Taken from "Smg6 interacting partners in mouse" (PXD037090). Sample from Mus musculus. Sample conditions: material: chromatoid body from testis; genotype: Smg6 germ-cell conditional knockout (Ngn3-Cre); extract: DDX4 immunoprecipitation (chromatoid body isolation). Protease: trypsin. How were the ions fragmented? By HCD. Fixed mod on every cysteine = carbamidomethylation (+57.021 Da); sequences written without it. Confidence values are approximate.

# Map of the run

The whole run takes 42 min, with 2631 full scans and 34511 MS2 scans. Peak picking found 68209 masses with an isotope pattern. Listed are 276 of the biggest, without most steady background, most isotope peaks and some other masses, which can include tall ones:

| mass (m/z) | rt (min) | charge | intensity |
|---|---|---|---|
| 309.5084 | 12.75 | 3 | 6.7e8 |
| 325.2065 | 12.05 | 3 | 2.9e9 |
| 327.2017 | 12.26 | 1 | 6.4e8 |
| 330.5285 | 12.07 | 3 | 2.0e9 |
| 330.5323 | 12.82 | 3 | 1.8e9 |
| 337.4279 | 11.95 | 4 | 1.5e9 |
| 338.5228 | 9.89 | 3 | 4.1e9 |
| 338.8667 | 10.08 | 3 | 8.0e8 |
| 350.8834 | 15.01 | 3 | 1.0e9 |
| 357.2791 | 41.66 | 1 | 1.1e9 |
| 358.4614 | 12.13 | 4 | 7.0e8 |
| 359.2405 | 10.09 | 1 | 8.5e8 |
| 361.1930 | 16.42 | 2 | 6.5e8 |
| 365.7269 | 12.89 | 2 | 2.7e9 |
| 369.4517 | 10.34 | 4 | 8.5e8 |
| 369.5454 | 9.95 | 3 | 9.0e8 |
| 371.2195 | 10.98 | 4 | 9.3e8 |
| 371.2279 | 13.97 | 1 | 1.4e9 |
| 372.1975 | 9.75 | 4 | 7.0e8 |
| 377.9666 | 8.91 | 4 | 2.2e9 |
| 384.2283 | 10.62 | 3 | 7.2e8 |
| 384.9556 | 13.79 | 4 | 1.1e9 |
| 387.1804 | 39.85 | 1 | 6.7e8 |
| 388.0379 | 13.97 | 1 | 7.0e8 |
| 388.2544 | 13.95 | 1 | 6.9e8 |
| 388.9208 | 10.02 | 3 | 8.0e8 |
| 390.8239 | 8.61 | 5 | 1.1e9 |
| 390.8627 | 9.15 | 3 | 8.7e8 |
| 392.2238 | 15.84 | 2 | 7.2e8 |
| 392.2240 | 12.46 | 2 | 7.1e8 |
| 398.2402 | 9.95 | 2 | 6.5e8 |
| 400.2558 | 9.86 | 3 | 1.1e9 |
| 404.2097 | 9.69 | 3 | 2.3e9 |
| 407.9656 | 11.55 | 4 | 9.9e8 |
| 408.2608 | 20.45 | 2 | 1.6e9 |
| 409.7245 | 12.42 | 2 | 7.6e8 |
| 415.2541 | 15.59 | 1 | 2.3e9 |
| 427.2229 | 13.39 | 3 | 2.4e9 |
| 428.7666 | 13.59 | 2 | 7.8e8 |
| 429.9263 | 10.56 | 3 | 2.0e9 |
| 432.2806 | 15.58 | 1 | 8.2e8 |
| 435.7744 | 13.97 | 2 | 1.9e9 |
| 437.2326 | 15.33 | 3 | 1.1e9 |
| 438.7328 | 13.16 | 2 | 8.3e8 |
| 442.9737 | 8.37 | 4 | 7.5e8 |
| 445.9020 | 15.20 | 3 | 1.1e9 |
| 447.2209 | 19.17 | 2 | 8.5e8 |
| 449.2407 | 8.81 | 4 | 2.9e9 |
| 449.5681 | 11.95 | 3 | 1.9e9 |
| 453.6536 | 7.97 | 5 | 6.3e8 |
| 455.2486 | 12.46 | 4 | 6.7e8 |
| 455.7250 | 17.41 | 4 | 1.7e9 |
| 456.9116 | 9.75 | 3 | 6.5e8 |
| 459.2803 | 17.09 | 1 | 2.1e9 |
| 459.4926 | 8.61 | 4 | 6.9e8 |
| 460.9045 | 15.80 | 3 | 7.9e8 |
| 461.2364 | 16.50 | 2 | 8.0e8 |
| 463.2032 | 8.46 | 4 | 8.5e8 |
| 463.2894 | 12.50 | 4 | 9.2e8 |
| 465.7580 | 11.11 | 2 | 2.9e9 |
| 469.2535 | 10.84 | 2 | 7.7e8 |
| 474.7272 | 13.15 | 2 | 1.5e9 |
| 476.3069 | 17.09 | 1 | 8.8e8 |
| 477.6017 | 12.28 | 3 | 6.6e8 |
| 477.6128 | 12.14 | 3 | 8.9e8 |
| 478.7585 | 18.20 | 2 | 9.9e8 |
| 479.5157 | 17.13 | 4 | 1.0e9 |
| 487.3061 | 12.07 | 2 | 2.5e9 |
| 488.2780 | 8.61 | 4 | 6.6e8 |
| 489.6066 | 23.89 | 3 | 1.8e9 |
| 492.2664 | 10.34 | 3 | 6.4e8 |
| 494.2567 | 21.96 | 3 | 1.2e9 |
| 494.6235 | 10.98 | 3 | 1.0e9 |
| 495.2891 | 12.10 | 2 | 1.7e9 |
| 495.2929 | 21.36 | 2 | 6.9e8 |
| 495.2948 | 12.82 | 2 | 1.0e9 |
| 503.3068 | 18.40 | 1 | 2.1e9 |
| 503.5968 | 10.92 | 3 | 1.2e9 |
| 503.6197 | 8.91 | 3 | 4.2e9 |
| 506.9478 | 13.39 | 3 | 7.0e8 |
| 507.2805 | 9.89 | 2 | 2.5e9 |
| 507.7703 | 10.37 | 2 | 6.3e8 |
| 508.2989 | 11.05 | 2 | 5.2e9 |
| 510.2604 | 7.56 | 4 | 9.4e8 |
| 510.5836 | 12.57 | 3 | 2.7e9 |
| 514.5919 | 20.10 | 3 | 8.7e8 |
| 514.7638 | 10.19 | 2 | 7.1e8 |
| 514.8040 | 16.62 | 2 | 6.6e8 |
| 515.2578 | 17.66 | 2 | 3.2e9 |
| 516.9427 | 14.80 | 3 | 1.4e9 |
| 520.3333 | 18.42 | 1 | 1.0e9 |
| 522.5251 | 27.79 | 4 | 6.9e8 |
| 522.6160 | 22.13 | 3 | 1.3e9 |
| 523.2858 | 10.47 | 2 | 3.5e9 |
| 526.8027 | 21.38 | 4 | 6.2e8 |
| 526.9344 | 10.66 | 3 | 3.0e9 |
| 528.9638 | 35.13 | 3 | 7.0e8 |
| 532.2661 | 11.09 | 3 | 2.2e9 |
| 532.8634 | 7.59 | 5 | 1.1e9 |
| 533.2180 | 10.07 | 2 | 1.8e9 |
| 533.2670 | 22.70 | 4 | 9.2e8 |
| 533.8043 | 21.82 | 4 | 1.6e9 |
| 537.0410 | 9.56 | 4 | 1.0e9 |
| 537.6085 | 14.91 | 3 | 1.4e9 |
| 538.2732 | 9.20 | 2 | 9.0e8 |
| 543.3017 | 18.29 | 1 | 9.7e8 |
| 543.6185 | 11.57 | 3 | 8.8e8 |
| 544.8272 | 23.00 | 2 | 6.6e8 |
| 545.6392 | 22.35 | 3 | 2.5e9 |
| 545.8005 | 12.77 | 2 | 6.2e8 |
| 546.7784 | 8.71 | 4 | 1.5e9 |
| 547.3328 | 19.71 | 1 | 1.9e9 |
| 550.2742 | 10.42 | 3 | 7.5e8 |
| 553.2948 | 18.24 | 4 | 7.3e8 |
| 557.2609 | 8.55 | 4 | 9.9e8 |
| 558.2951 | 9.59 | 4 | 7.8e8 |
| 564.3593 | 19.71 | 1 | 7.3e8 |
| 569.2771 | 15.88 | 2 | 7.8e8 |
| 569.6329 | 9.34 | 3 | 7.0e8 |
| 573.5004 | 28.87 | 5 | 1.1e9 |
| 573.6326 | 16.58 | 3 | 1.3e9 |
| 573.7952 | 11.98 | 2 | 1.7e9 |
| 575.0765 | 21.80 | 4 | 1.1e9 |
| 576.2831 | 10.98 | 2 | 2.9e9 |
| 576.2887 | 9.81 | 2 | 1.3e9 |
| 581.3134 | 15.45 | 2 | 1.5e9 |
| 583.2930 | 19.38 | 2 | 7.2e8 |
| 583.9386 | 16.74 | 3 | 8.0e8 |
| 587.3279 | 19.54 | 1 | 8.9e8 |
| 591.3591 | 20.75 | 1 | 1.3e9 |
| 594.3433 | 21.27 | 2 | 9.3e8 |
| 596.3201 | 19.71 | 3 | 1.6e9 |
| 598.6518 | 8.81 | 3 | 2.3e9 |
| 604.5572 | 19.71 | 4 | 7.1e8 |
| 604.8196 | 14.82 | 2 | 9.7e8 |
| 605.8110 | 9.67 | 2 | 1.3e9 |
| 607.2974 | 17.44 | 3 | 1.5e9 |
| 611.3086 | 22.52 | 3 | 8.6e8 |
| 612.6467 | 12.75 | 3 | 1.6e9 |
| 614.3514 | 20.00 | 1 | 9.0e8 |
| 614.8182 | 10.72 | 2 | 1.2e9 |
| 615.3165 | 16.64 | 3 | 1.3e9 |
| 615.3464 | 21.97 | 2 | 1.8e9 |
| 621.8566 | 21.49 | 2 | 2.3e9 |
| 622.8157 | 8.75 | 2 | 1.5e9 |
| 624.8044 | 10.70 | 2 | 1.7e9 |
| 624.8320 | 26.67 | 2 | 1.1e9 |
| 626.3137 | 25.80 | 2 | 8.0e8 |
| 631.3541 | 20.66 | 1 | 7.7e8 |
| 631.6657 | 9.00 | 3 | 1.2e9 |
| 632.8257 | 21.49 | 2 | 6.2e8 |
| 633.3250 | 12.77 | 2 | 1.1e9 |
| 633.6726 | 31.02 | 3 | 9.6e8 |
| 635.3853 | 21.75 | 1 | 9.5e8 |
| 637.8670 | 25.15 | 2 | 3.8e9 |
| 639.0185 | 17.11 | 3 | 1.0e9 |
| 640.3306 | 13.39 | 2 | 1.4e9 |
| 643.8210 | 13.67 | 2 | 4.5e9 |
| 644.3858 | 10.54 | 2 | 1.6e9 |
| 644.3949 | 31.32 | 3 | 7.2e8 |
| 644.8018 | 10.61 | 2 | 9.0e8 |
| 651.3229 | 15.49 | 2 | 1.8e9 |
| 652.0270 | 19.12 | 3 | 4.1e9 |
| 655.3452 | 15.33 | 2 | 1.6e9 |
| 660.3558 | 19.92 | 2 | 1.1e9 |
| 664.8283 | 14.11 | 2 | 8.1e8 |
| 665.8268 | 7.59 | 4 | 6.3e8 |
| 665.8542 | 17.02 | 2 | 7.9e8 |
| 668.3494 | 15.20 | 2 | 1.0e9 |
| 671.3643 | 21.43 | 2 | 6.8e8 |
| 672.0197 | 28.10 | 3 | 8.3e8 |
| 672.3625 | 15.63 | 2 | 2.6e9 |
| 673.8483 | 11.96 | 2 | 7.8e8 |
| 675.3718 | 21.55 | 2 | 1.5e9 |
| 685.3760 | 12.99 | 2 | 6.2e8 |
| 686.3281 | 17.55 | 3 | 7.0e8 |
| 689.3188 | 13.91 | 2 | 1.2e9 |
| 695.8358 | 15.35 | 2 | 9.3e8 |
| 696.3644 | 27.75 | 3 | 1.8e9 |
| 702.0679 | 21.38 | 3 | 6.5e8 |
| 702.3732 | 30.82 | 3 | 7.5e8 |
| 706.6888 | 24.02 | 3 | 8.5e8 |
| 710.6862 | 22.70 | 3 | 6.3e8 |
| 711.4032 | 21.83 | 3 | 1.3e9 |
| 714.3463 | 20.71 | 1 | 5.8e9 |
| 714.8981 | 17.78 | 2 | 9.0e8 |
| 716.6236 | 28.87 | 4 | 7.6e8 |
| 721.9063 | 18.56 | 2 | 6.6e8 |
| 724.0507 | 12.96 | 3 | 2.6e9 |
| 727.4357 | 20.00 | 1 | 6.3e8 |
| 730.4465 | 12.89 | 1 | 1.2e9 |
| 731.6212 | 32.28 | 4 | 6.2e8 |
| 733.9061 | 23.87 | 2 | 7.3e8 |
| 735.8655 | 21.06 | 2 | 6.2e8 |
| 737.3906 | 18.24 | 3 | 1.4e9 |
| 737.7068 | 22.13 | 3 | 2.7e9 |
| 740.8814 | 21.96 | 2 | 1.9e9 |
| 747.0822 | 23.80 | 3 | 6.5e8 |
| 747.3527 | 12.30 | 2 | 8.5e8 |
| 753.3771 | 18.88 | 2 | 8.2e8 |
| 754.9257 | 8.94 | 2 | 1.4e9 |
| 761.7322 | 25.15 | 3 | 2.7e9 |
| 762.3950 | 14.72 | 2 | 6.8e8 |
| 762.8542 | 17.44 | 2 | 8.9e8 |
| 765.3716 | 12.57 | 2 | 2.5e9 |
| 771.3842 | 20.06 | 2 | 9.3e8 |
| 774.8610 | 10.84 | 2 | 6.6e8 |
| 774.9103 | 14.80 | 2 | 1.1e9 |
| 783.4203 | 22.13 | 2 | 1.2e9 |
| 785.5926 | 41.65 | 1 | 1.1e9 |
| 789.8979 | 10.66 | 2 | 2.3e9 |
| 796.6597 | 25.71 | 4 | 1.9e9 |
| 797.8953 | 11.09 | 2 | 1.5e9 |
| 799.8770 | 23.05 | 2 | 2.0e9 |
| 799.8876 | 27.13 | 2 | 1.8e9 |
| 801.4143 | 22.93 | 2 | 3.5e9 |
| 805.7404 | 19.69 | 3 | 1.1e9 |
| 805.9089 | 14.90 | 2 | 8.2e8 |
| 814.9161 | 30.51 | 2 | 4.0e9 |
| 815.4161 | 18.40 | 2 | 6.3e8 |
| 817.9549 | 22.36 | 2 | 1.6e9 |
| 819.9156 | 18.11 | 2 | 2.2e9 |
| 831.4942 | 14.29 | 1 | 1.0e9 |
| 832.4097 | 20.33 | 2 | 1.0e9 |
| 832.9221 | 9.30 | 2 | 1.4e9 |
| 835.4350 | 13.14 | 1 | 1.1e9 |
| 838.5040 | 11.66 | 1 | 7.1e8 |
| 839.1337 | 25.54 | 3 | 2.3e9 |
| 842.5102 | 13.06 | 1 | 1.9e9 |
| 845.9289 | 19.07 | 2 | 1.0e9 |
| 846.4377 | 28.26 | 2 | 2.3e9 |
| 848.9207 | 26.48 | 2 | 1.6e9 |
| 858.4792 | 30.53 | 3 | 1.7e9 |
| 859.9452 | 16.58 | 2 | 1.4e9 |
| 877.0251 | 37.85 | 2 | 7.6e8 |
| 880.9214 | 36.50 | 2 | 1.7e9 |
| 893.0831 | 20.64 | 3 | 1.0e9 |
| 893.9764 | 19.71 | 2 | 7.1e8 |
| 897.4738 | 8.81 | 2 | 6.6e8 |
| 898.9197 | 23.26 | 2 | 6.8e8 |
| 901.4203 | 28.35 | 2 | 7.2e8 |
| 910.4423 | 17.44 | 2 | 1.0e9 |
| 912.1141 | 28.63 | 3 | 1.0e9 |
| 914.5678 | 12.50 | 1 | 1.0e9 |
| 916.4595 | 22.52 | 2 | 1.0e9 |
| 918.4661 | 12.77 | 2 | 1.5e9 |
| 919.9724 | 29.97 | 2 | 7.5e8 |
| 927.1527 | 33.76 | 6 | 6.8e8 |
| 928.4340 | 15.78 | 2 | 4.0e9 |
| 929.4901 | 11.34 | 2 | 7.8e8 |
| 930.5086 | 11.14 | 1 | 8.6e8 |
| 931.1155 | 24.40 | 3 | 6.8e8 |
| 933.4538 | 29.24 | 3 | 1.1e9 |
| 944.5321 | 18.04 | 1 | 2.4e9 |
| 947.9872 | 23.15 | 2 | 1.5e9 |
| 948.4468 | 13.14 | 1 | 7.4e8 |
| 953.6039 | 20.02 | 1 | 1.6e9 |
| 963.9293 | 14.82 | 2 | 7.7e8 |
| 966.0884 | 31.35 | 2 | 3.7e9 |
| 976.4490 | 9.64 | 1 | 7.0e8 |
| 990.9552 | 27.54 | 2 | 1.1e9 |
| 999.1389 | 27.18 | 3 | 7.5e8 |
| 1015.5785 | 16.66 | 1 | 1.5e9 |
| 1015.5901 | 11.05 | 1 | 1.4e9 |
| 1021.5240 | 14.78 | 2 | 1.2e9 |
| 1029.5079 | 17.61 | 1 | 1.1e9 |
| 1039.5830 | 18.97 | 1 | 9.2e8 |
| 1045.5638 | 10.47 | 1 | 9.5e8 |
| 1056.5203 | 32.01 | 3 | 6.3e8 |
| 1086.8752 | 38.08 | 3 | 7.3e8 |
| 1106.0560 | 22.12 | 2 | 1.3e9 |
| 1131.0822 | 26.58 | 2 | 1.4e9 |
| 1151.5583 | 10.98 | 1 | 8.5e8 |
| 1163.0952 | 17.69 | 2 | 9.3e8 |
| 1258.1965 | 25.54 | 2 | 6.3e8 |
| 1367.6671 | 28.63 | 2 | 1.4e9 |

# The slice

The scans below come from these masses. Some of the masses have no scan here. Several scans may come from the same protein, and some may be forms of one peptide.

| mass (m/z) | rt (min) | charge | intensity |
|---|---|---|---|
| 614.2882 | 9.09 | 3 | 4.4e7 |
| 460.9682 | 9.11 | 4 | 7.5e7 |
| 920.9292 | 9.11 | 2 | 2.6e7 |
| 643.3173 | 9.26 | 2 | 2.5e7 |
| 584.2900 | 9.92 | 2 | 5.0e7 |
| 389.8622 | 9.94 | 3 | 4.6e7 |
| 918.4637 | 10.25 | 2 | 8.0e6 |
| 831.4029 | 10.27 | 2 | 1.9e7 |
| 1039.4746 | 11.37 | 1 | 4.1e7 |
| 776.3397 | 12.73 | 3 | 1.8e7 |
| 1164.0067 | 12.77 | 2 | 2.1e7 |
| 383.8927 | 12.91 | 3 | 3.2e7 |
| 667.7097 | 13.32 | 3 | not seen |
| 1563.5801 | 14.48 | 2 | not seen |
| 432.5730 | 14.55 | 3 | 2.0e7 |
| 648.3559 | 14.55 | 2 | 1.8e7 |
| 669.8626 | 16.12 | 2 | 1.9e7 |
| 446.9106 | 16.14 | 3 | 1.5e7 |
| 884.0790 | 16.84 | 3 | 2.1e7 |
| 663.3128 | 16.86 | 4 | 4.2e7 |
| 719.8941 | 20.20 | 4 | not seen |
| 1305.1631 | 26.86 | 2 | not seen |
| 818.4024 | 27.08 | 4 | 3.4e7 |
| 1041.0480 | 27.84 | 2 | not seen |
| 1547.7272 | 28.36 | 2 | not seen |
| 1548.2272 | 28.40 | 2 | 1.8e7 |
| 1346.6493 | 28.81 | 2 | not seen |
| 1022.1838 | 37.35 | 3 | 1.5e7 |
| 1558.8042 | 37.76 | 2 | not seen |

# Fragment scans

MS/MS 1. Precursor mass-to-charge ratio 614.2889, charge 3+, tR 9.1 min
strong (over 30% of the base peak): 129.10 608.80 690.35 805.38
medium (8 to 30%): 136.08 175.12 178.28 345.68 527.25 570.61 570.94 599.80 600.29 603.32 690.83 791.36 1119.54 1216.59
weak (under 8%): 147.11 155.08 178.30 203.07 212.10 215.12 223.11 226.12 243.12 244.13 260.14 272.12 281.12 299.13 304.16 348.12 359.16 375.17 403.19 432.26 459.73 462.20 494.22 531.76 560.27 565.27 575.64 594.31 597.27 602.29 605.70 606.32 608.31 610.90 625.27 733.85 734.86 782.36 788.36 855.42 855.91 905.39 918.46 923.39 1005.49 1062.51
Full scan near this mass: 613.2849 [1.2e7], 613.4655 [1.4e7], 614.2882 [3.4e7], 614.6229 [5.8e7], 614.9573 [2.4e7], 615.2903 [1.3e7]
Labelled peaks:
mz,ion
175.12,y1 +R
304.16,y2 +E
432.26,y3 +K
603.32,y5 +GN
690.35,y6 +S
345.68,y6^2
805.38,y7 +D
403.19,y7^2
918.46,y8 +I
459.73,y8^2
1005.49,y9 +S
1062.51,y10 +G
531.76,y10^2
1119.54,y11 +G
560.27,y11^2
1216.59,y12 +P
608.80,y12^2
733.85,y14^2 +SY
791.36,y15^2 +D
570.61,y16^3 +K
260.14,b2 +MK
375.17,b3 +D
462.20,b4 +S
625.27,b5 +Y
923.39,b9
599.80,y12-H2O^2
600.29,y12-NH3^2
782.36,y15-H2O^2
243.12,b2-NH3
905.39,b9-H2O
597.27,a5
155.08,int(PG)
203.07,int(DS)
212.10,int(PGG)
244.13,int(KD)
299.13,int(PGGS)
494.22,int(KDSY)
527.25,int(PGGSID)
136.08,imm. Y
570.94,y16^3+i
Match: MKDSYPGGSIDSGNKER
Conf.: 99%
Lower-ranked matches: none
From: Disintegrin and metalloproteinase domain-containing protein 2 (Adam2, Q60718)

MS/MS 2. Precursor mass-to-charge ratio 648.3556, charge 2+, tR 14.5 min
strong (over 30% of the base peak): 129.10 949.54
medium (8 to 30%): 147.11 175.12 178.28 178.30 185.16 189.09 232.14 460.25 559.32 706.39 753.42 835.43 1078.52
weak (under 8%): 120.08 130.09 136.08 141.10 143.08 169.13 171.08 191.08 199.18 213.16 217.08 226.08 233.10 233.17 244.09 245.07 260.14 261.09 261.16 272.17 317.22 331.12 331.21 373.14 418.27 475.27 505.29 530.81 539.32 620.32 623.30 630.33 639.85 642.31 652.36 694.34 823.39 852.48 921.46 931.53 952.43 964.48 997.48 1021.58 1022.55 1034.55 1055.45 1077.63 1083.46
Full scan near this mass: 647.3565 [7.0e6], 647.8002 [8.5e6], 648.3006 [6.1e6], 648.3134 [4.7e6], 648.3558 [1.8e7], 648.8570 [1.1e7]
Labelled peaks:
mz,ion
147.11,y1 +K
317.22,y3 +GI
418.27,y4 +T
505.29,y5 +S
652.36,y6 +F
753.42,y7 +T
852.48,y8 +V
949.54,y9 +P
475.27,y9^2
1077.63,y10 +K
539.32,y10^2
129.10,y1-H2O
130.09,y1-NH3
931.53,y9-H2O
530.81,y10-NH3^2
191.08,a2
639.85,precursor-NH3^2
120.08,imm. F
Match: SMKPVTFSTGIK
Conf.: 99%
Lower-ranked matches: none
From: CDK-activating kinase assembly factor MAT1 (Mnat1, P51949)
Likely interfering peptide: SENEEFVEVGR, charge 2, m/z 647.80; its peaks: y1 175.12, b2 217.08, y2 232.14, b3 331.12, y3 331.21, y4 460.25, y5 559.32, y6 706.39, y7 835.43, y8 964.48, y9 1078.52

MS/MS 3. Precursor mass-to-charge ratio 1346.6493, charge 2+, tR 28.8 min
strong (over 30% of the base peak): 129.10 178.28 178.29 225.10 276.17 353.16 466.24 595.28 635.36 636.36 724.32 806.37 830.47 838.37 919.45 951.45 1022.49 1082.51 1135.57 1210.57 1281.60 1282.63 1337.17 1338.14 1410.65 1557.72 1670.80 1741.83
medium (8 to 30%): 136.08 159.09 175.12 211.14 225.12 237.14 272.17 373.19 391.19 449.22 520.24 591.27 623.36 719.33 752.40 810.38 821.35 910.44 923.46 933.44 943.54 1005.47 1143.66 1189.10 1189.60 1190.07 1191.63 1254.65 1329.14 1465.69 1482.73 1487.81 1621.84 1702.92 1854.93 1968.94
Labelled peaks:
mz,ion
175.12,y1 +R
276.17,y2 +T
391.19,y3 +D
520.24,y4 +E
591.27,y5 +A
719.33,y6 +Q
806.37,y7 +S
919.45,y8 +L
1082.51,y9 +Y
1210.57,y10 +Q
1281.60,y11 +A
1410.65,y12 +E
1557.72,y13 +F
1670.80,y14 +L
1741.83,y15 +A
1854.93,y16 +I
1968.94,y17 +N
225.10,b2 +SH
353.16,b3 +Q
466.24,b4 +L
595.28,b5 +E
724.32,b6 +E
838.37,b7 +N
951.45,b8 +I
1022.49,b9 +A
1135.57,b10 +L
1282.63,b11 +F
1482.73,b13 +EA
449.22,b4-NH3
821.35,b7-NH3
933.44,b8-H2O
1005.47,b9-NH3
1465.69,b13-NH3
810.38,a7
923.46,a8
1254.65,a11
1338.14,precursor-NH3^2
136.08,imm. Y
Match: SHQLEENIALFEAQYLSQAEDTR
Conf.: 99%
Lower-ranked matches: none
From: Coiled-coil domain-containing protein 40 (Ccdc40, Q8BI79)

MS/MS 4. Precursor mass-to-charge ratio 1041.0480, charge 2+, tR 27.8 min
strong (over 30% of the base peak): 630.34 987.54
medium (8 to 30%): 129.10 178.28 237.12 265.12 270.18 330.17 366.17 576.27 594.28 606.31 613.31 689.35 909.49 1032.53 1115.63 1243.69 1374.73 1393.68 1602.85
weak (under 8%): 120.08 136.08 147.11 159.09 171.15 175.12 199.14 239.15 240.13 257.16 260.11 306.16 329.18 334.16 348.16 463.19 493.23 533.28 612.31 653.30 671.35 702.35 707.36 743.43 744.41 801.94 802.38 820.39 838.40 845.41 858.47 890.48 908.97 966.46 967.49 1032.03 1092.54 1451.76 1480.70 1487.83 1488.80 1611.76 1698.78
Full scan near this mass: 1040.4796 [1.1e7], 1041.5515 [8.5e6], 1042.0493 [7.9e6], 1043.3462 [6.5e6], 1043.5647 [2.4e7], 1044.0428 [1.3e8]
Labelled peaks:
mz,ion
175.12,y1 +R
533.28,y4 +PNF
630.34,y5 +P
890.48,y7 +FL
987.54,y8 +P
1115.63,y9 +K
1243.69,y10 +Q
1374.73,y11 +M
1487.83,y12 +L
744.41,y12^2
1602.85,y13 +D
801.94,y13^2
858.47,y14^2 +L
265.12,b2 +TY
366.17,b3 +T
594.28,b5 +LD
707.36,b6 +L
838.40,b7 +M
966.46,b8 +Q
1451.76,b12
613.31,y5-NH3
348.16,b3-H2O
576.27,b5-H2O
689.35,b6-H2O
820.39,b7-H2O
237.12,a2
1032.03,precursor-H2O^2
1032.53,precursor-NH3^2
257.16,int(QK)
260.11,int(MQ)
330.17,int(TLD)
493.23,int(YTLD)
120.08,imm. F
136.08,imm. Y
Match: TYTLDLMQKPFLPPNFR
Conf.: 99%
Lower-ranked matches: none
From: Disintegrin and metalloproteinase domain-containing protein 2 (Adam2, Q60718)

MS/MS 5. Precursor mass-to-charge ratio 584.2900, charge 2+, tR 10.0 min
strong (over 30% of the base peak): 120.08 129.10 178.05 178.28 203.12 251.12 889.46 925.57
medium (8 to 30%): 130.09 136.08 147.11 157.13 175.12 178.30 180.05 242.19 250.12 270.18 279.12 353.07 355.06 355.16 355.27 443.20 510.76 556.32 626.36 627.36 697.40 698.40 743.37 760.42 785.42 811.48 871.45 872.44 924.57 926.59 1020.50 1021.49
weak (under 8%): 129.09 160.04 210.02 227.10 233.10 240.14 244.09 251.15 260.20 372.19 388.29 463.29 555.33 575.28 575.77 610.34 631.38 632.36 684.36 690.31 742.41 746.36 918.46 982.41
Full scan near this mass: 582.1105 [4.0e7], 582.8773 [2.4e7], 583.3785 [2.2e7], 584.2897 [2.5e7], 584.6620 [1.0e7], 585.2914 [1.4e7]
Labelled peaks:
mz,ion
147.11,y1 +K
260.20,y2 +L
388.29,y3 +K
631.38,y5 +NE
760.42,y6 +E
889.46,y7 +E
1020.50,y8 +M
510.76,y8^2
279.12,b2 +FM
129.10,y1-H2O
130.09,y1-NH3
242.19,y2-H2O
742.41,y6-H2O
871.45,y7-H2O
872.44,y7-NH3
251.12,a2
575.28,precursor-H2O^2
575.77,precursor-NH3^2
372.19,int(NEK)
120.08,imm. F
Match: FMEENEKLK
Conf.: 99%
Lower-ranked matches: none
From: B-cell receptor-associated protein 29 (Bcap29, Q61334)

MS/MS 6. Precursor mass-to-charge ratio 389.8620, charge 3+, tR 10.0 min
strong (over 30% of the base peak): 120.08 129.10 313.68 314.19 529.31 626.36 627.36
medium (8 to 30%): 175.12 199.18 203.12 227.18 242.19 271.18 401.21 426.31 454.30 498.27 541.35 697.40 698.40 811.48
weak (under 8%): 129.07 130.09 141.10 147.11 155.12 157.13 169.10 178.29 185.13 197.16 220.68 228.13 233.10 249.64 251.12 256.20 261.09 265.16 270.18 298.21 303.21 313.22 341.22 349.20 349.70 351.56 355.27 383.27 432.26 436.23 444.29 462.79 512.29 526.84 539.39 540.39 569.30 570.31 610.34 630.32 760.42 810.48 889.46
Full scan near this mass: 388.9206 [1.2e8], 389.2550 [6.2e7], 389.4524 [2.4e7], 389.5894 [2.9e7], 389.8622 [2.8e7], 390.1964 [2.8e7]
The same neutral mass as scan 5, in a different charge state and at about the same time. The peaks in common include scan 5's y1, y6 and y7.
Labelled peaks:
mz,ion
147.11,y1 +K
760.42,y6
889.46,y7 +E
129.10,y1-H2O
130.09,y1-NH3
436.23,y7-H2O^2
251.12,a2
120.08,imm. F
Match: FMEENEKLK
Conf.: 90%
Lower-ranked matches: none
From: B-cell receptor-associated protein 29 (Bcap29, Q61334)
Likely interfering peptide: IKIIAPPERK, charge 3, m/z 388.92; its peaks: b2 242.19, y2 303.21, b3 355.27, y3 432.26, y4 529.31, b5 539.39, y5 626.36, y6 697.40, y7 810.48

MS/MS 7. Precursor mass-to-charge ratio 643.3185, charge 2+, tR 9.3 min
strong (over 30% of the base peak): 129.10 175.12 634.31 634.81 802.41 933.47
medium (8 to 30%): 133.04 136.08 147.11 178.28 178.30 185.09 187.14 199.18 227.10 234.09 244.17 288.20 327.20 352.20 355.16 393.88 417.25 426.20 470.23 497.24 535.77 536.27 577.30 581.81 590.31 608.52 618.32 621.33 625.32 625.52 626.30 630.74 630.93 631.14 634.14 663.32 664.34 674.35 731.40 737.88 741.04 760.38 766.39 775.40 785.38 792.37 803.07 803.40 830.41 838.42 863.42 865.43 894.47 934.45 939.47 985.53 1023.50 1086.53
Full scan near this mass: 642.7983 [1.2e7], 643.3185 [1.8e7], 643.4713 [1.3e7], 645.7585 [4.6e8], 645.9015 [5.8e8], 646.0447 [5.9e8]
Labelled peaks:
mz,ion
175.12,y1 +R
288.20,y2 +L
417.25,y3 +E
674.35,y5 +EQ
802.41,y6 +Q
939.47,y7 +H
470.23,y7^2
1086.53,y8 +F
785.38,y6-NH3
426.20,b7-H2O^2
634.31,precursor-H2O^2
634.81,precursor-NH3^2
Match: QAFHQEQELR
Conf.: 99%
Lower-ranked matches: none
From: Coiled-coil domain-containing protein 40 (Ccdc40, Q8BI79)

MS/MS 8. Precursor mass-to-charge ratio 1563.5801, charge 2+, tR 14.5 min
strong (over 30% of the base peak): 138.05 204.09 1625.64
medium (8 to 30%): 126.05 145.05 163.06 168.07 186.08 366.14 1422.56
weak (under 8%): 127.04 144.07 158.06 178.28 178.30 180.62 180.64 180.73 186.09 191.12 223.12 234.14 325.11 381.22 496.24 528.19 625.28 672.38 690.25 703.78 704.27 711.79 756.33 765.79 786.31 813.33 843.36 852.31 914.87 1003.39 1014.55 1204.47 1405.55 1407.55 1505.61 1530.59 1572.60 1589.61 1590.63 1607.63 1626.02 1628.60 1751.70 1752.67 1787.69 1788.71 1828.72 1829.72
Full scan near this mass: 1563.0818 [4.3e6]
Labelled peaks:
mz,ion
234.14,y2 +SK
381.22,y3 +F
496.24,y4 +D
625.28,y5 +E
756.33,y6 +M
843.36,y7 +S
1003.39,y8 +C
1204.47,y10 +SN
191.12,a2
138.05,ox HexNAc fragment
144.07,ox HexNAc fragment
168.07,ox HexNAc-2H2O
186.08,ox HexNAc-H2O
204.09,ox HexNAc
366.14,ox HexHexNAc
528.19,ox Hex2HexNAc
711.79,Y0^2
813.33,Y1^2
914.87,Y2^2
1422.56,Y0
1625.64,Y1
1828.72,Y2
1829.72,Y2+i
Match: AFSN[+1702.5813]CSMEDFSK with an M+1 precursor
Conf.: 90%
Lower-ranked matches: none
From: Disintegrin and metalloproteinase domain-containing protein 2 (Adam2, Q60718)

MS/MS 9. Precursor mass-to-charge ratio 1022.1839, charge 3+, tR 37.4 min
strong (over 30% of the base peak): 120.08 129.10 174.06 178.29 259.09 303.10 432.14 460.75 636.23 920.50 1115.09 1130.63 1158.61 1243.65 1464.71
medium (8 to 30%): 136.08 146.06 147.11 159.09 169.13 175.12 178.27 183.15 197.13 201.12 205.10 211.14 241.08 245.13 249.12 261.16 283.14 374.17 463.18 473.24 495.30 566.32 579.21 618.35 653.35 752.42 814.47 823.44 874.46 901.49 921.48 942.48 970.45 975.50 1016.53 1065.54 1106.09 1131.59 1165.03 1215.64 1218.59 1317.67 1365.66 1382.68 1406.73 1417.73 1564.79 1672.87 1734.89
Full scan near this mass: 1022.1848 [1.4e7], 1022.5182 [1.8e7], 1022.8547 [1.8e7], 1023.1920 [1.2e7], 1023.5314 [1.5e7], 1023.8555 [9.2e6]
Labelled peaks:
mz,ion
147.11,y1 +K
814.47,y7
901.49,y8 +S
1417.73,y12
1564.79,y13 +F
1734.89,y15 +AV
1115.09,y20^2
1158.61,y21^2 +S
1243.65,y23^2 +GI
921.48,y25^3 +EF
174.06,b1 +[+42.0106]-M
303.10,b2 +E
432.14,b3 +E
579.21,b4 +F
636.23,b5 +G
129.10,y1-H2O
823.44,y14-H2O^2
1106.09,y20-H2O^2
146.06,a1
283.14,int(PGQ)
120.08,imm. F
159.09,imm. W
Match: [+42.0106]-MEEFGISPGQLVAVFWDKSSPEEALKK
Conf.: 99%
Lower-ranked matches: none
From: Anamorsin (Ciapin1, Q8WTY4)

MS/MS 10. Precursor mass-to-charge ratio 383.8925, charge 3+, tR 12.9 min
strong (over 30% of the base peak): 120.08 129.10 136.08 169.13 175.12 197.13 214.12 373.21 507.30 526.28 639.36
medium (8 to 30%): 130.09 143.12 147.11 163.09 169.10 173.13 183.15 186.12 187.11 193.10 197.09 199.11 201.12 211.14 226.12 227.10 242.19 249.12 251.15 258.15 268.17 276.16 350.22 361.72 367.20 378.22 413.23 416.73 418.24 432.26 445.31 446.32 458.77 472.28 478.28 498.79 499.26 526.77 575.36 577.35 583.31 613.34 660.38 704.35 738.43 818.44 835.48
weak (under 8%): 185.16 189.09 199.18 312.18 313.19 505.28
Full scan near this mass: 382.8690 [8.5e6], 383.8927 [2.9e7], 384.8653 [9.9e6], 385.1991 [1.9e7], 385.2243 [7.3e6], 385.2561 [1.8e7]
Labelled peaks:
mz,ion
147.11,y1 +K
373.21,y3 +PE
187.11,y3^2
472.28,y4 +V
251.15,b2 +LH
350.22,b3 +V
478.28,b4 +Q
577.35,b5 +V
129.10,y1-H2O
130.09,y1-NH3
258.15,y2-H2O
660.38,b6-H2O
378.22,precursor-NH3^3
Match: LHVQVTVPEK
Conf.: 99%
Lower-ranked matches: none
From: Disintegrin and metalloproteinase domain-containing protein 2 (Adam2, Q60718)

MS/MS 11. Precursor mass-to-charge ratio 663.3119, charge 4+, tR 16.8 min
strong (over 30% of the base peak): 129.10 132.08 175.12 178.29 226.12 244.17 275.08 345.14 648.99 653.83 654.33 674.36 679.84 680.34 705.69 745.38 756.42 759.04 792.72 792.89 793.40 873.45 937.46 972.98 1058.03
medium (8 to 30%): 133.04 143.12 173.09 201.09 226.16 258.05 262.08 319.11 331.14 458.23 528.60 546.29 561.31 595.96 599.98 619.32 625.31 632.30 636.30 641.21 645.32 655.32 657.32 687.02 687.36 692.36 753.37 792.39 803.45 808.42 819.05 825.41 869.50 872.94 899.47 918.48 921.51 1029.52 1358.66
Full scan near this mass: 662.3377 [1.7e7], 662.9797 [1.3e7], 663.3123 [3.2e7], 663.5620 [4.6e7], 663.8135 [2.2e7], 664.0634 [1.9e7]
Labelled peaks:
mz,ion
244.17,y2 +PK
546.29,y5 +SSQ
745.38,y7 +AQ
687.36,y12^2
808.42,y14^2 +LE
872.94,y15^2 +E
937.46,y16^2 +E
625.31,y16^3
972.98,y17^2 +A
648.99,y17^3
1029.52,y18^2 +L
1058.03,y19^2 +G
705.69,y19^3
759.04,y20^3 +C
792.72,y21^3 +T
275.08,b2 +NC
129.10,y1-H2O
226.16,y2-H2O
657.32,y6-NH3
258.05,b2-NH3
319.11,int(TCG)
331.14,int(CGL)
345.14,int(EQS)
133.04,imm. C(cam)
Match: NCTCGLAEELEREQSKAQSSQPK
Conf.: 99%
Lower-ranked matches: none
From: Anamorsin (Ciapin1, Q8WTY4)

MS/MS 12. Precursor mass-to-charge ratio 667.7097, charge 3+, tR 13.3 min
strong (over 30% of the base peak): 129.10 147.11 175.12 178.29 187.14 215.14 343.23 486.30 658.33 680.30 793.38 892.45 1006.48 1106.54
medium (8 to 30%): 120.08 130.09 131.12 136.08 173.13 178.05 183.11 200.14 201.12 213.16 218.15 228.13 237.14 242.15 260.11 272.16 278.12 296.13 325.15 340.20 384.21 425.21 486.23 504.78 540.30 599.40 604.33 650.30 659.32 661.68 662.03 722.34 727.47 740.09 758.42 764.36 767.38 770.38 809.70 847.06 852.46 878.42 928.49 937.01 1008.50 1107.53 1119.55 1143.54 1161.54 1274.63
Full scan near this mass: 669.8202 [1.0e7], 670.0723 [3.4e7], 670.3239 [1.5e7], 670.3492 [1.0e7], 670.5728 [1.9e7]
Labelled peaks:
mz,ion
147.11,y1 +K
486.30,y4 +PNK
599.40,y5 +L
727.47,y6 +K
937.01,y17^2
340.20,b3 +KPN
1161.54,b11
1274.63,b12 +L
758.42,b14^2 +KL
129.10,y1-H2O
130.09,y1-NH3
928.49,y17-NH3^2
1143.54,b11-H2O
662.03,precursor-NH3^3
120.08,imm. F
Match: KPNFEVGSSSQLKLPNKK
Conf.: 90%
Lower-ranked matches: none
From: Anamorsin (Ciapin1, Q8WTY4)

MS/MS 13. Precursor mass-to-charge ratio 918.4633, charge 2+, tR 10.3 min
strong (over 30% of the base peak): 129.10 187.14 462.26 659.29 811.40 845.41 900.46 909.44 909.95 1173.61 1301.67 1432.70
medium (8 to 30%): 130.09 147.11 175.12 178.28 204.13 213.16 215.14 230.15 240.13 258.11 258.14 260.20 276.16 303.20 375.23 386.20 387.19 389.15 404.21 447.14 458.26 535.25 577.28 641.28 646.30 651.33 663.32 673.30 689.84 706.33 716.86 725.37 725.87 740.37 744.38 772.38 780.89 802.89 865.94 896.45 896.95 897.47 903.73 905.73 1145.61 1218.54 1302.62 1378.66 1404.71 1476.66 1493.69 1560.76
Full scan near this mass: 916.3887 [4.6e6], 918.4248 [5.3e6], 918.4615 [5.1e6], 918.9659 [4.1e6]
Labelled peaks:
mz,ion
147.11,y1 +K
276.16,y2 +E
404.21,y3 +Q
535.25,y4 +M
663.32,y5 +Q
1378.66,y11
689.84,y11^2
1493.69,y12 +D
811.40,y13^2 +K
215.14,b2 +TL
458.26,b4 +KD
1173.61,b10
1301.67,b11 +Q
651.33,b11^2
1432.70,b12 +M
716.86,b12^2
1560.76,b13 +Q
780.89,b13^2
845.41,b14^2 +E
129.10,y1-H2O
130.09,y1-NH3
258.14,y2-H2O
386.20,y3-H2O
387.19,y3-NH3
646.30,y5-NH3
1476.66,y12-NH3
802.89,y13-NH3^2
772.38,b13-NH3^2
187.14,a2
1145.61,a10
1404.71,a12
909.44,precursor-H2O^2
909.95,precursor-NH3^2
258.11,int(QE)
389.15,int(MQE)
Match: TLKDSERETIQMQEK
Conf.: 99%
Lower-ranked matches: none
From: Coiled-coil domain-containing protein 40 (Ccdc40, Q8BI79)

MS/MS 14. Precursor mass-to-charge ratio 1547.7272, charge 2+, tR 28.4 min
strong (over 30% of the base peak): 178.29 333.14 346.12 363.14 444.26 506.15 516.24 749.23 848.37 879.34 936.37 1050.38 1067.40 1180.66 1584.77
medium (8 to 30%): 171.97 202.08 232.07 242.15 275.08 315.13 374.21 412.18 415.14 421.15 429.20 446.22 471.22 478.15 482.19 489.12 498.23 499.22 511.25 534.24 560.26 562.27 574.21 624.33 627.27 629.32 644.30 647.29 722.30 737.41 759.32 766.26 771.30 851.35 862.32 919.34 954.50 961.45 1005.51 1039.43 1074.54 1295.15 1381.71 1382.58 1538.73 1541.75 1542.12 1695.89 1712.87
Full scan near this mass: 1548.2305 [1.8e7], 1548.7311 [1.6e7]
Labelled peaks:
mz,ion
333.14,y3 +QDA
446.22,y4 +L
560.26,y5 +N
647.29,y6 +S
848.37,y8 +SN
961.45,y9 +L
1074.54,y10 +L
1584.77,y15
1712.87,y16 +K
1295.15,y24^2
232.07,b2 +CA
346.12,b3 +N
506.15,b4 +C
766.26,b6 +PY
879.34,b7 +L
936.37,b8 +G
1067.40,b9 +M
1382.58,b12 +PAF
315.13,y3-H2O
1005.51,y19-H2O^2
489.12,b4-NH3
749.23,b6-NH3
862.32,b7-NH3
919.34,b8-NH3
1050.38,b9-NH3
478.15,a4
851.35,a7
1538.73,precursor-H2O^2
202.08,int(SN)
242.15,int(LQ)
275.08,int(NC)
374.21,int(PYL)
412.18,int(PGEQ)
421.15,int(CPY)
429.20,int(NSNL)
444.26,int(PAFK)
471.22,int(NLQD)
511.25,int(PGEQV)
534.24,int(CPYL)
562.27,int(PYLGM)
624.33,int(PGEQVL)
Match: CANCPYLGMPAFKPGEQVLLSNSNLQDA
Conf.: 99%
Lower-ranked matches: none
From: Anamorsin (Ciapin1, Q8WTY4)

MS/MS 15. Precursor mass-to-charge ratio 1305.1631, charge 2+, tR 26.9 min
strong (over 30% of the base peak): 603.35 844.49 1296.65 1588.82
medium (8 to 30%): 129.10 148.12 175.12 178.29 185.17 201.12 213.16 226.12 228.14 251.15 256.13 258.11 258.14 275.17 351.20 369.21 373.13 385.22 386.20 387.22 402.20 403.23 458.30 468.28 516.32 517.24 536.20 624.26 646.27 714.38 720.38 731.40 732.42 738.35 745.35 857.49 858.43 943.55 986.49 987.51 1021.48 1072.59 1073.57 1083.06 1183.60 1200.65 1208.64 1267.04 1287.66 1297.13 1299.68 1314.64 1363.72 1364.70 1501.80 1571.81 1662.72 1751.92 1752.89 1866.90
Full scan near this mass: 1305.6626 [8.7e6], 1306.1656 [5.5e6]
Labelled peaks:
mz,ion
275.17,y2 +QK
403.23,y3 +Q
516.32,y4 +I
603.35,y5 +S
731.40,y6 +Q
844.49,y7 +L
943.55,y8 +V
1072.59,y9 +E
1200.65,y10 +Q
1363.72,y11 +Y
1588.82,y13 +PQ
1866.90,y15 +DY
213.16,b2 +VL
387.22,b4 +SS
1021.48,b9
129.10,y1-H2O
258.14,y2-NH3
385.22,y3-H2O
386.20,y3-NH3
714.38,y6-NH3
1571.81,y13-NH3
369.21,b4-H2O
468.28,b5-H2O
185.17,a2
1296.65,precursor-NH3^2
201.12,int(LS)
226.12,int(PQ)
228.14,int(VQ)
258.11,int(QE)
373.13,int(QED)
402.20,int(SSVQ)
517.24,int(PQYQ)
745.35,int(PQYQEV)
Match: VLSSVQEDYPQYQEVLQSIQQK
Conf.: 99%
Lower-ranked matches: none
From: Coiled-coil domain-containing protein 40 (Ccdc40, Q8BI79)

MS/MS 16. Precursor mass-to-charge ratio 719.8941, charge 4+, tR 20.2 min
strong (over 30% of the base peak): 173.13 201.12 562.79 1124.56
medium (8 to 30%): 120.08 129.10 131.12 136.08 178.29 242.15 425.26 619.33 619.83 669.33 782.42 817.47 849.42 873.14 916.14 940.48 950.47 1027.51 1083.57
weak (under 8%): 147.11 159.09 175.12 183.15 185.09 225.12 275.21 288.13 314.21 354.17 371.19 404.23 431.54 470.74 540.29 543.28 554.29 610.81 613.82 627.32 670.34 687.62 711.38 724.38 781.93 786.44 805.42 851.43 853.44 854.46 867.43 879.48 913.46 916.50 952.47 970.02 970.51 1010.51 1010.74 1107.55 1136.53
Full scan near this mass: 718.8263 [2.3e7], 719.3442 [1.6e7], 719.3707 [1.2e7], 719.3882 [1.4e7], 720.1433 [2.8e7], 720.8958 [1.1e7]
Labelled peaks:
mz,ion
147.11,y1 +K
275.21,y2 +K
817.47,y7
786.44,y13^2
970.02,y16^2 +THE
1083.57,y18^2 +QV
242.15,b2 +LQ
129.10,y1-H2O
225.12,b2-NH3
851.43,b14-H2O^2
Match: LQQELVQVTHEREEQLVSVDQLKK
Conf.: 90%
Lower-ranked matches: none
From: Coiled-coil domain-containing protein 40 (Ccdc40, Q8BI79)
Likely interfering peptide: SLLPSSALEDHLR, charge 2, m/z 719.39; its peaks: y1 175.12, b2 201.12, y3 425.26, y4 540.29, y5 669.33, y6 782.42, y8 940.48, y9 1027.51, y10 1124.56

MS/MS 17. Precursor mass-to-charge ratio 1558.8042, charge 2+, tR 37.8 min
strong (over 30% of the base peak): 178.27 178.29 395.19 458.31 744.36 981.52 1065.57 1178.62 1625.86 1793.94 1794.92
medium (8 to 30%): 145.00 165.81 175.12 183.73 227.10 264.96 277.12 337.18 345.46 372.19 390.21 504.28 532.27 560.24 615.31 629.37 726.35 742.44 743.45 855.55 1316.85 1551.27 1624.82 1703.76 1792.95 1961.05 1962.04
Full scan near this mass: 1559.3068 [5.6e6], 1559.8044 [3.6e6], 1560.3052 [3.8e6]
Labelled peaks:
mz,ion
175.12,y1 +R
458.31,y4 +GLL
629.37,y6 +GN
855.55,y8 +IL
1792.95,y16
1961.05,y18 +PA
277.12,b2 +EF
390.21,b3 +L
532.27,b5 +AA
372.19,b3-H2O
615.31,b6-H2O
744.36,b7-H2O
337.18,int(PAPA)
395.19,int(PEPA)
1962.04,y18+i
Match: EFLAATEPEPAPAPAPEEWLDILGNGLLR
Conf.: 90%
Lower-ranked matches: none
From: Peptidyl-prolyl cis-trans isomerase FKBP8 (Fkbp8, O35465)

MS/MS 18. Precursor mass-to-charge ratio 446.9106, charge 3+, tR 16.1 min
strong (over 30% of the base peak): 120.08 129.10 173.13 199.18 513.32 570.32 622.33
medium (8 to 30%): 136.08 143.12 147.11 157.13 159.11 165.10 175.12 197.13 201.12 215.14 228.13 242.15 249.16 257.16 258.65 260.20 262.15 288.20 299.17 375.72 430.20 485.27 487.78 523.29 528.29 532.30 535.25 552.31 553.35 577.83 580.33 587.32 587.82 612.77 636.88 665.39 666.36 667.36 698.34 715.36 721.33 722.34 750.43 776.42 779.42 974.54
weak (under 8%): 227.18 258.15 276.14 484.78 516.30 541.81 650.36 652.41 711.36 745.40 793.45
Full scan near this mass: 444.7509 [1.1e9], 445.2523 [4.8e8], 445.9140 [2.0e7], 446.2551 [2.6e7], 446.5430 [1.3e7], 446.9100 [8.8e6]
Labelled peaks:
mz,ion
175.12,y1 +R
622.33,y5
750.43,y6 +K
375.72,y6^2
532.30,y9^2 +EAL
276.14,b2 +FQ
523.29,y9-H2O^2
587.32,y10-H2O^2
587.82,y10-NH3^2
120.08,imm. F
136.08,imm. Y
Match: FQEALKGYLNR
Conf.: 90%
Lower-ranked matches: none
From: Coiled-coil domain-containing protein 40 (Ccdc40, Q8BI79)

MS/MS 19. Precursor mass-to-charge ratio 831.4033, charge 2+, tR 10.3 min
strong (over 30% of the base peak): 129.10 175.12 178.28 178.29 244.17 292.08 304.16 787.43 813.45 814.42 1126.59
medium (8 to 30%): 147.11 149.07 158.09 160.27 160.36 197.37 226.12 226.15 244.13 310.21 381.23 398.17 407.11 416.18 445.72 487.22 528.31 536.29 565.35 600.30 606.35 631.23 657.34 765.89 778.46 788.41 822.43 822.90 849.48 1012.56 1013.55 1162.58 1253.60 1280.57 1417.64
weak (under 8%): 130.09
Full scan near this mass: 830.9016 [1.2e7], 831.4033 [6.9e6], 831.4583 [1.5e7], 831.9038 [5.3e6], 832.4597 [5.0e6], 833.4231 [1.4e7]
Labelled peaks:
mz,ion
147.11,y1 +K
244.17,y2 +P
381.23,y3 +H
565.35,y5 +AL
778.46,y8 +GGV
849.48,y9 +A
1012.56,y10 +Y
1126.59,y11 +N
292.08,b2 +MC
407.11,b3 +D
1280.57,b12
1417.64,b13 +H
129.10,y1-H2O
130.09,y1-NH3
226.15,y2-H2O
631.23,b5-H2O
Match: MCDKNYAGGVALHPK with an M+1 precursor
Conf.: 99%
Lower-ranked matches: none
From: Disintegrin and metalloproteinase domain-containing protein 2 (Adam2, Q60718)

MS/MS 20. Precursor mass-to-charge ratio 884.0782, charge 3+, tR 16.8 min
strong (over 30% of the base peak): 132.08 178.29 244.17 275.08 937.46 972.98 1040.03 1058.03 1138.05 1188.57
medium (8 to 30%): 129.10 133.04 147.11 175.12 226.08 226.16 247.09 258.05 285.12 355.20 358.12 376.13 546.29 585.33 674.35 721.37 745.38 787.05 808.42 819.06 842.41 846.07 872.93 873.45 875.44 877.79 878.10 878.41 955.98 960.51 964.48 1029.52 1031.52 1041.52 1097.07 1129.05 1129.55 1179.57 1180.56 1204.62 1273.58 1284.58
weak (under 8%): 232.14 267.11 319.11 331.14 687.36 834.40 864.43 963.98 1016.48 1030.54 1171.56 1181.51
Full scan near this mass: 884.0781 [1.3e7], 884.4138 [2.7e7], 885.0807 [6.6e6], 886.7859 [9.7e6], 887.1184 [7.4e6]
The same neutral mass as scan 11, at another charge and at about the same time. Recurring here: that scan's y7, y12^2, y14^2, y15^2, y16^2, y17^2, y18^2 and y19^2.
Labelled peaks:
mz,ion
147.11,y1 +K
244.17,y2 +P
546.29,y5 +SSQ
674.35,y6 +Q
745.38,y7 +A
960.51,y9 +SK
687.36,y12^2 +REQ
808.42,y14^2 +LE
872.93,y15^2 +E
937.46,y16^2 +E
972.98,y17^2 +A
1029.52,y18^2 +L
1058.03,y19^2 +G
1138.05,y20^2 +C
1188.57,y21^2 +T
846.07,y22^3 +C
275.08,b2 +NC
376.13,b3 +T
129.10,y1-H2O
226.16,y2-H2O
355.20,y3-NH3
864.43,y15-NH3^2
963.98,y17-H2O^2
964.48,y17-NH3^2
1129.05,y20-H2O^2
1129.55,y20-NH3^2
1179.57,y21-H2O^2
258.05,b2-NH3
358.12,b3-H2O
247.09,a2
319.11,int(TCG)
331.14,int(CGL)
133.04,imm. C(cam)
Match: NCTCGLAEELEREQSKAQSSQPK
Conf.: 99%
Lower-ranked matches: none
From: Anamorsin (Ciapin1, Q8WTY4)

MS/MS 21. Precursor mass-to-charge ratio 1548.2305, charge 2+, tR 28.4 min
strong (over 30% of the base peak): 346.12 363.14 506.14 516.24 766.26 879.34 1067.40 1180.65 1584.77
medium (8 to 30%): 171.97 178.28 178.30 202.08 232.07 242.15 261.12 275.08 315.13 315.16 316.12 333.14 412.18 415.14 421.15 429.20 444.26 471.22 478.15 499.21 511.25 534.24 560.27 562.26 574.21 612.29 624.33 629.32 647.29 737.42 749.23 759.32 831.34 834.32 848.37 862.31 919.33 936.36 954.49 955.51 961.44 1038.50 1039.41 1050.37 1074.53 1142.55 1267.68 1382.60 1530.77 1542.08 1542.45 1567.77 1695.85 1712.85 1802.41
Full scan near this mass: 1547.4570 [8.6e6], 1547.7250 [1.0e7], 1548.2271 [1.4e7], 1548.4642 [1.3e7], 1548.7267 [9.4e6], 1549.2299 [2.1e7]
Labelled peaks:
mz,ion
333.14,y3 +QDA
560.27,y5 +NL
647.29,y6 +S
848.37,y8 +SN
961.44,y9 +L
1074.53,y10 +L
1584.77,y15
1712.85,y16 +K
232.07,b2 +CA
346.12,b3 +N
506.14,b4 +C
766.26,b6 +PY
879.34,b7 +L
936.36,b8 +G
1067.40,b9 +M
315.13,y3-H2O
316.12,y3-NH3
831.34,y8-NH3
1567.77,y15-NH3
1695.85,y16-NH3
749.23,b6-NH3
862.31,b7-NH3
919.33,b8-NH3
1050.37,b9-NH3
478.15,a4
202.08,int(SN)
242.15,int(LQ)
261.12,int(PY)
275.08,int(NC)
315.16,int(LSN)
421.15,int(CPY)
429.20,int(NSNL)
444.26,int(PAFK)
471.22,int(NLQD)
511.25,int(PGEQV)
562.26,int(PYLGM)
624.33,int(PGEQVL)
Match: CANCPYLGMPAFKPGEQVLLSNSNLQDA with an M+1 precursor
Conf.: 99%
Lower-ranked matches: none
From: Anamorsin (Ciapin1, Q8WTY4)

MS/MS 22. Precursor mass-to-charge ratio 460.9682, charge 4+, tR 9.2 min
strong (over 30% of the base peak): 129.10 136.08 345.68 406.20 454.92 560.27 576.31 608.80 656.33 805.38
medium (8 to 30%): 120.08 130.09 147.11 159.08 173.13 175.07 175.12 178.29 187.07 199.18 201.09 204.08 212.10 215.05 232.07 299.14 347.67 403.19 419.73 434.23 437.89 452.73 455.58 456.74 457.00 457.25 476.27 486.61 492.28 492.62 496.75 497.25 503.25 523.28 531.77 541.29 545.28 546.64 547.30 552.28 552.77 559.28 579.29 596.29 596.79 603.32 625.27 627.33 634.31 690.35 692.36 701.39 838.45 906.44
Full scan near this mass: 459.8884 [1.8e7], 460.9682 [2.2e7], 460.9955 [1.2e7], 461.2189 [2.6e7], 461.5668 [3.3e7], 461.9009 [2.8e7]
Same neutral mass as scan 1, at another charge and at about the same time. Shared peaks include scan 1's y5, y6, y6^2, y7, y7^2, y10^2, y11^2 and y12^2.
Labelled peaks:
mz,ion
175.12,y1 +R
603.32,y5
690.35,y6 +S
345.68,y6^2
805.38,y7 +D
403.19,y7^2
503.25,y9^2 +SI
531.77,y10^2 +G
560.27,y11^2 +G
608.80,y12^2 +P
406.20,y12^3
212.10,int(PGG)
136.08,imm. Y
Match: MKDSYPGGSIDSGNKER
Conf.: 99%
Lower-ranked matches: none
From: Disintegrin and metalloproteinase domain-containing protein 2 (Adam2, Q60718)

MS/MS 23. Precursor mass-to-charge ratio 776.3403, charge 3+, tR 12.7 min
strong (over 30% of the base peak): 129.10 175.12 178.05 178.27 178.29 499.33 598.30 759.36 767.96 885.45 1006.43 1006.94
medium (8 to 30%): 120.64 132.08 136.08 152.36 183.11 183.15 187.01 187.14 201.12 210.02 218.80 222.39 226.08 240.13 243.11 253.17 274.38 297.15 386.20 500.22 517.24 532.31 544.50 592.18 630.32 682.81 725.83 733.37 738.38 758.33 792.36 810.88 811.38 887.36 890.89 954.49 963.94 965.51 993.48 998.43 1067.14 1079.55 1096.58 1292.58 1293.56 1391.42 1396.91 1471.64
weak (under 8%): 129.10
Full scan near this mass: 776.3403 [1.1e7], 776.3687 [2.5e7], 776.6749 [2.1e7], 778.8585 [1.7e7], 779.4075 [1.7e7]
Labelled peaks:
mz,ion
175.12,y1 +R
598.30,y5
758.33,y6 +C
887.36,y7 +E
1292.58,y11
725.83,y13^2 +SA
810.88,y15^2 +GI
890.89,y16^2 +C
1006.43,y19^2 +SGS
998.43,y8-NH3
136.08,imm. Y
811.38,y15^2+i
1006.94,y19^2+i
Match: SDISGSCGISAGGYKECPPNDR
Conf.: 90%
Lower-ranked matches: none
From: Disintegrin and metalloproteinase domain-containing protein 2 (Adam2, Q60718)

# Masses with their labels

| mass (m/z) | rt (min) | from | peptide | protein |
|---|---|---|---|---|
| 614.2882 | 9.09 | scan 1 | MKDSYPGGSIDSGNKER | Adam2 |
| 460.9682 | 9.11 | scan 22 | MKDSYPGGSIDSGNKER | Adam2 |
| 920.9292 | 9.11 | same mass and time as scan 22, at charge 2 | MKDSYPGGSIDSGNKER | Adam2 |
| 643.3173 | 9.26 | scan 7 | QAFHQEQELR | Ccdc40 |
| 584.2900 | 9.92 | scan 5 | FMEENEKLK | Bcap29 |
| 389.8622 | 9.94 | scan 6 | FMEENEKLK | Bcap29 |
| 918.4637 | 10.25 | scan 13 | TLKDSERETIQMQEK | Ccdc40 |
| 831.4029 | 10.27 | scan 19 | MCDKNYAGGVALHPK with an M+1 precursor | Adam2 |
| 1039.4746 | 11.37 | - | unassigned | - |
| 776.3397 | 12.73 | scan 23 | SDISGSCGISAGGYKECPPNDR | Adam2 |
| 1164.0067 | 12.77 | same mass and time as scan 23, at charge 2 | SDISGSCGISAGGYKECPPNDR | Adam2 |
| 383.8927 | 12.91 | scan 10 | LHVQVTVPEK | Adam2 |
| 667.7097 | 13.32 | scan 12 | KPNFEVGSSSQLKLPNKK | Ciapin1 |
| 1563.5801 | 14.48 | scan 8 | AFSN[+1702.5813]CSMEDFSK with an M+1 precursor | Adam2 |
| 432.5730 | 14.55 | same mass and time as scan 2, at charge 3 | SMKPVTFSTGIK | Mnat1 |
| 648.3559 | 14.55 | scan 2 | SMKPVTFSTGIK | Mnat1 |
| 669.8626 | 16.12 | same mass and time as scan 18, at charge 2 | FQEALKGYLNR | Ccdc40 |
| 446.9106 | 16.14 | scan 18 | FQEALKGYLNR | Ccdc40 |
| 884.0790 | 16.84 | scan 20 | NCTCGLAEELEREQSKAQSSQPK | Ciapin1 |
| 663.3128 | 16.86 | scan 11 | NCTCGLAEELEREQSKAQSSQPK | Ciapin1 |
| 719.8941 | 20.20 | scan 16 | LQQELVQVTHEREEQLVSVDQLKK | Ccdc40 |
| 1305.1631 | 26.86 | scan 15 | VLSSVQEDYPQYQEVLQSIQQK | Ccdc40 |
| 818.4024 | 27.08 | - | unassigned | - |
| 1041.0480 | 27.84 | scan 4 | TYTLDLMQKPFLPPNFR | Adam2 |
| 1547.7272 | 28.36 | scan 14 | CANCPYLGMPAFKPGEQVLLSNSNLQDA | Ciapin1 |
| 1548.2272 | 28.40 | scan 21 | CANCPYLGMPAFKPGEQVLLSNSNLQDA with an M+1 precursor | Ciapin1 |
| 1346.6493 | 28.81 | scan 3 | SHQLEENIALFEAQYLSQAEDTR | Ccdc40 |
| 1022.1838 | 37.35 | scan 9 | [+42.0106]-MEEFGISPGQLVAVFWDKSSPEEALKK | Ciapin1 |
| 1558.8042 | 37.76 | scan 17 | EFLAATEPEPAPAPAPEEWLDILGNGLLR | Fkbp8 |

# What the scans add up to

- Scans 1, 4, 8, 10, 19, 22 and 23: 6 peptides of Disintegrin and metalloproteinase domain-containing protein 2 (Adam2, Q60718). These scans cover residues 29-38, 61-77, 292-306, 356-367, 522-543 and 650-666 of its 735 residues.
- Scans 3, 7, 13, 15, 16 and 18: 6 peptides of Coiled-coil domain-containing protein 40 (Ccdc40, Q8BI79). These scans cover residues 341-351, 500-522, 666-675, 830-853, 921-935 and 1160-1181 of its 1192 residues.
- Scans 9, 11, 12, 14, 20 and 21: 4 peptides of Anamorsin (Ciapin1, Q8WTY4). These scans cover residues 1-27, 163-180, 246-268 and 282-309 of its 309 residues.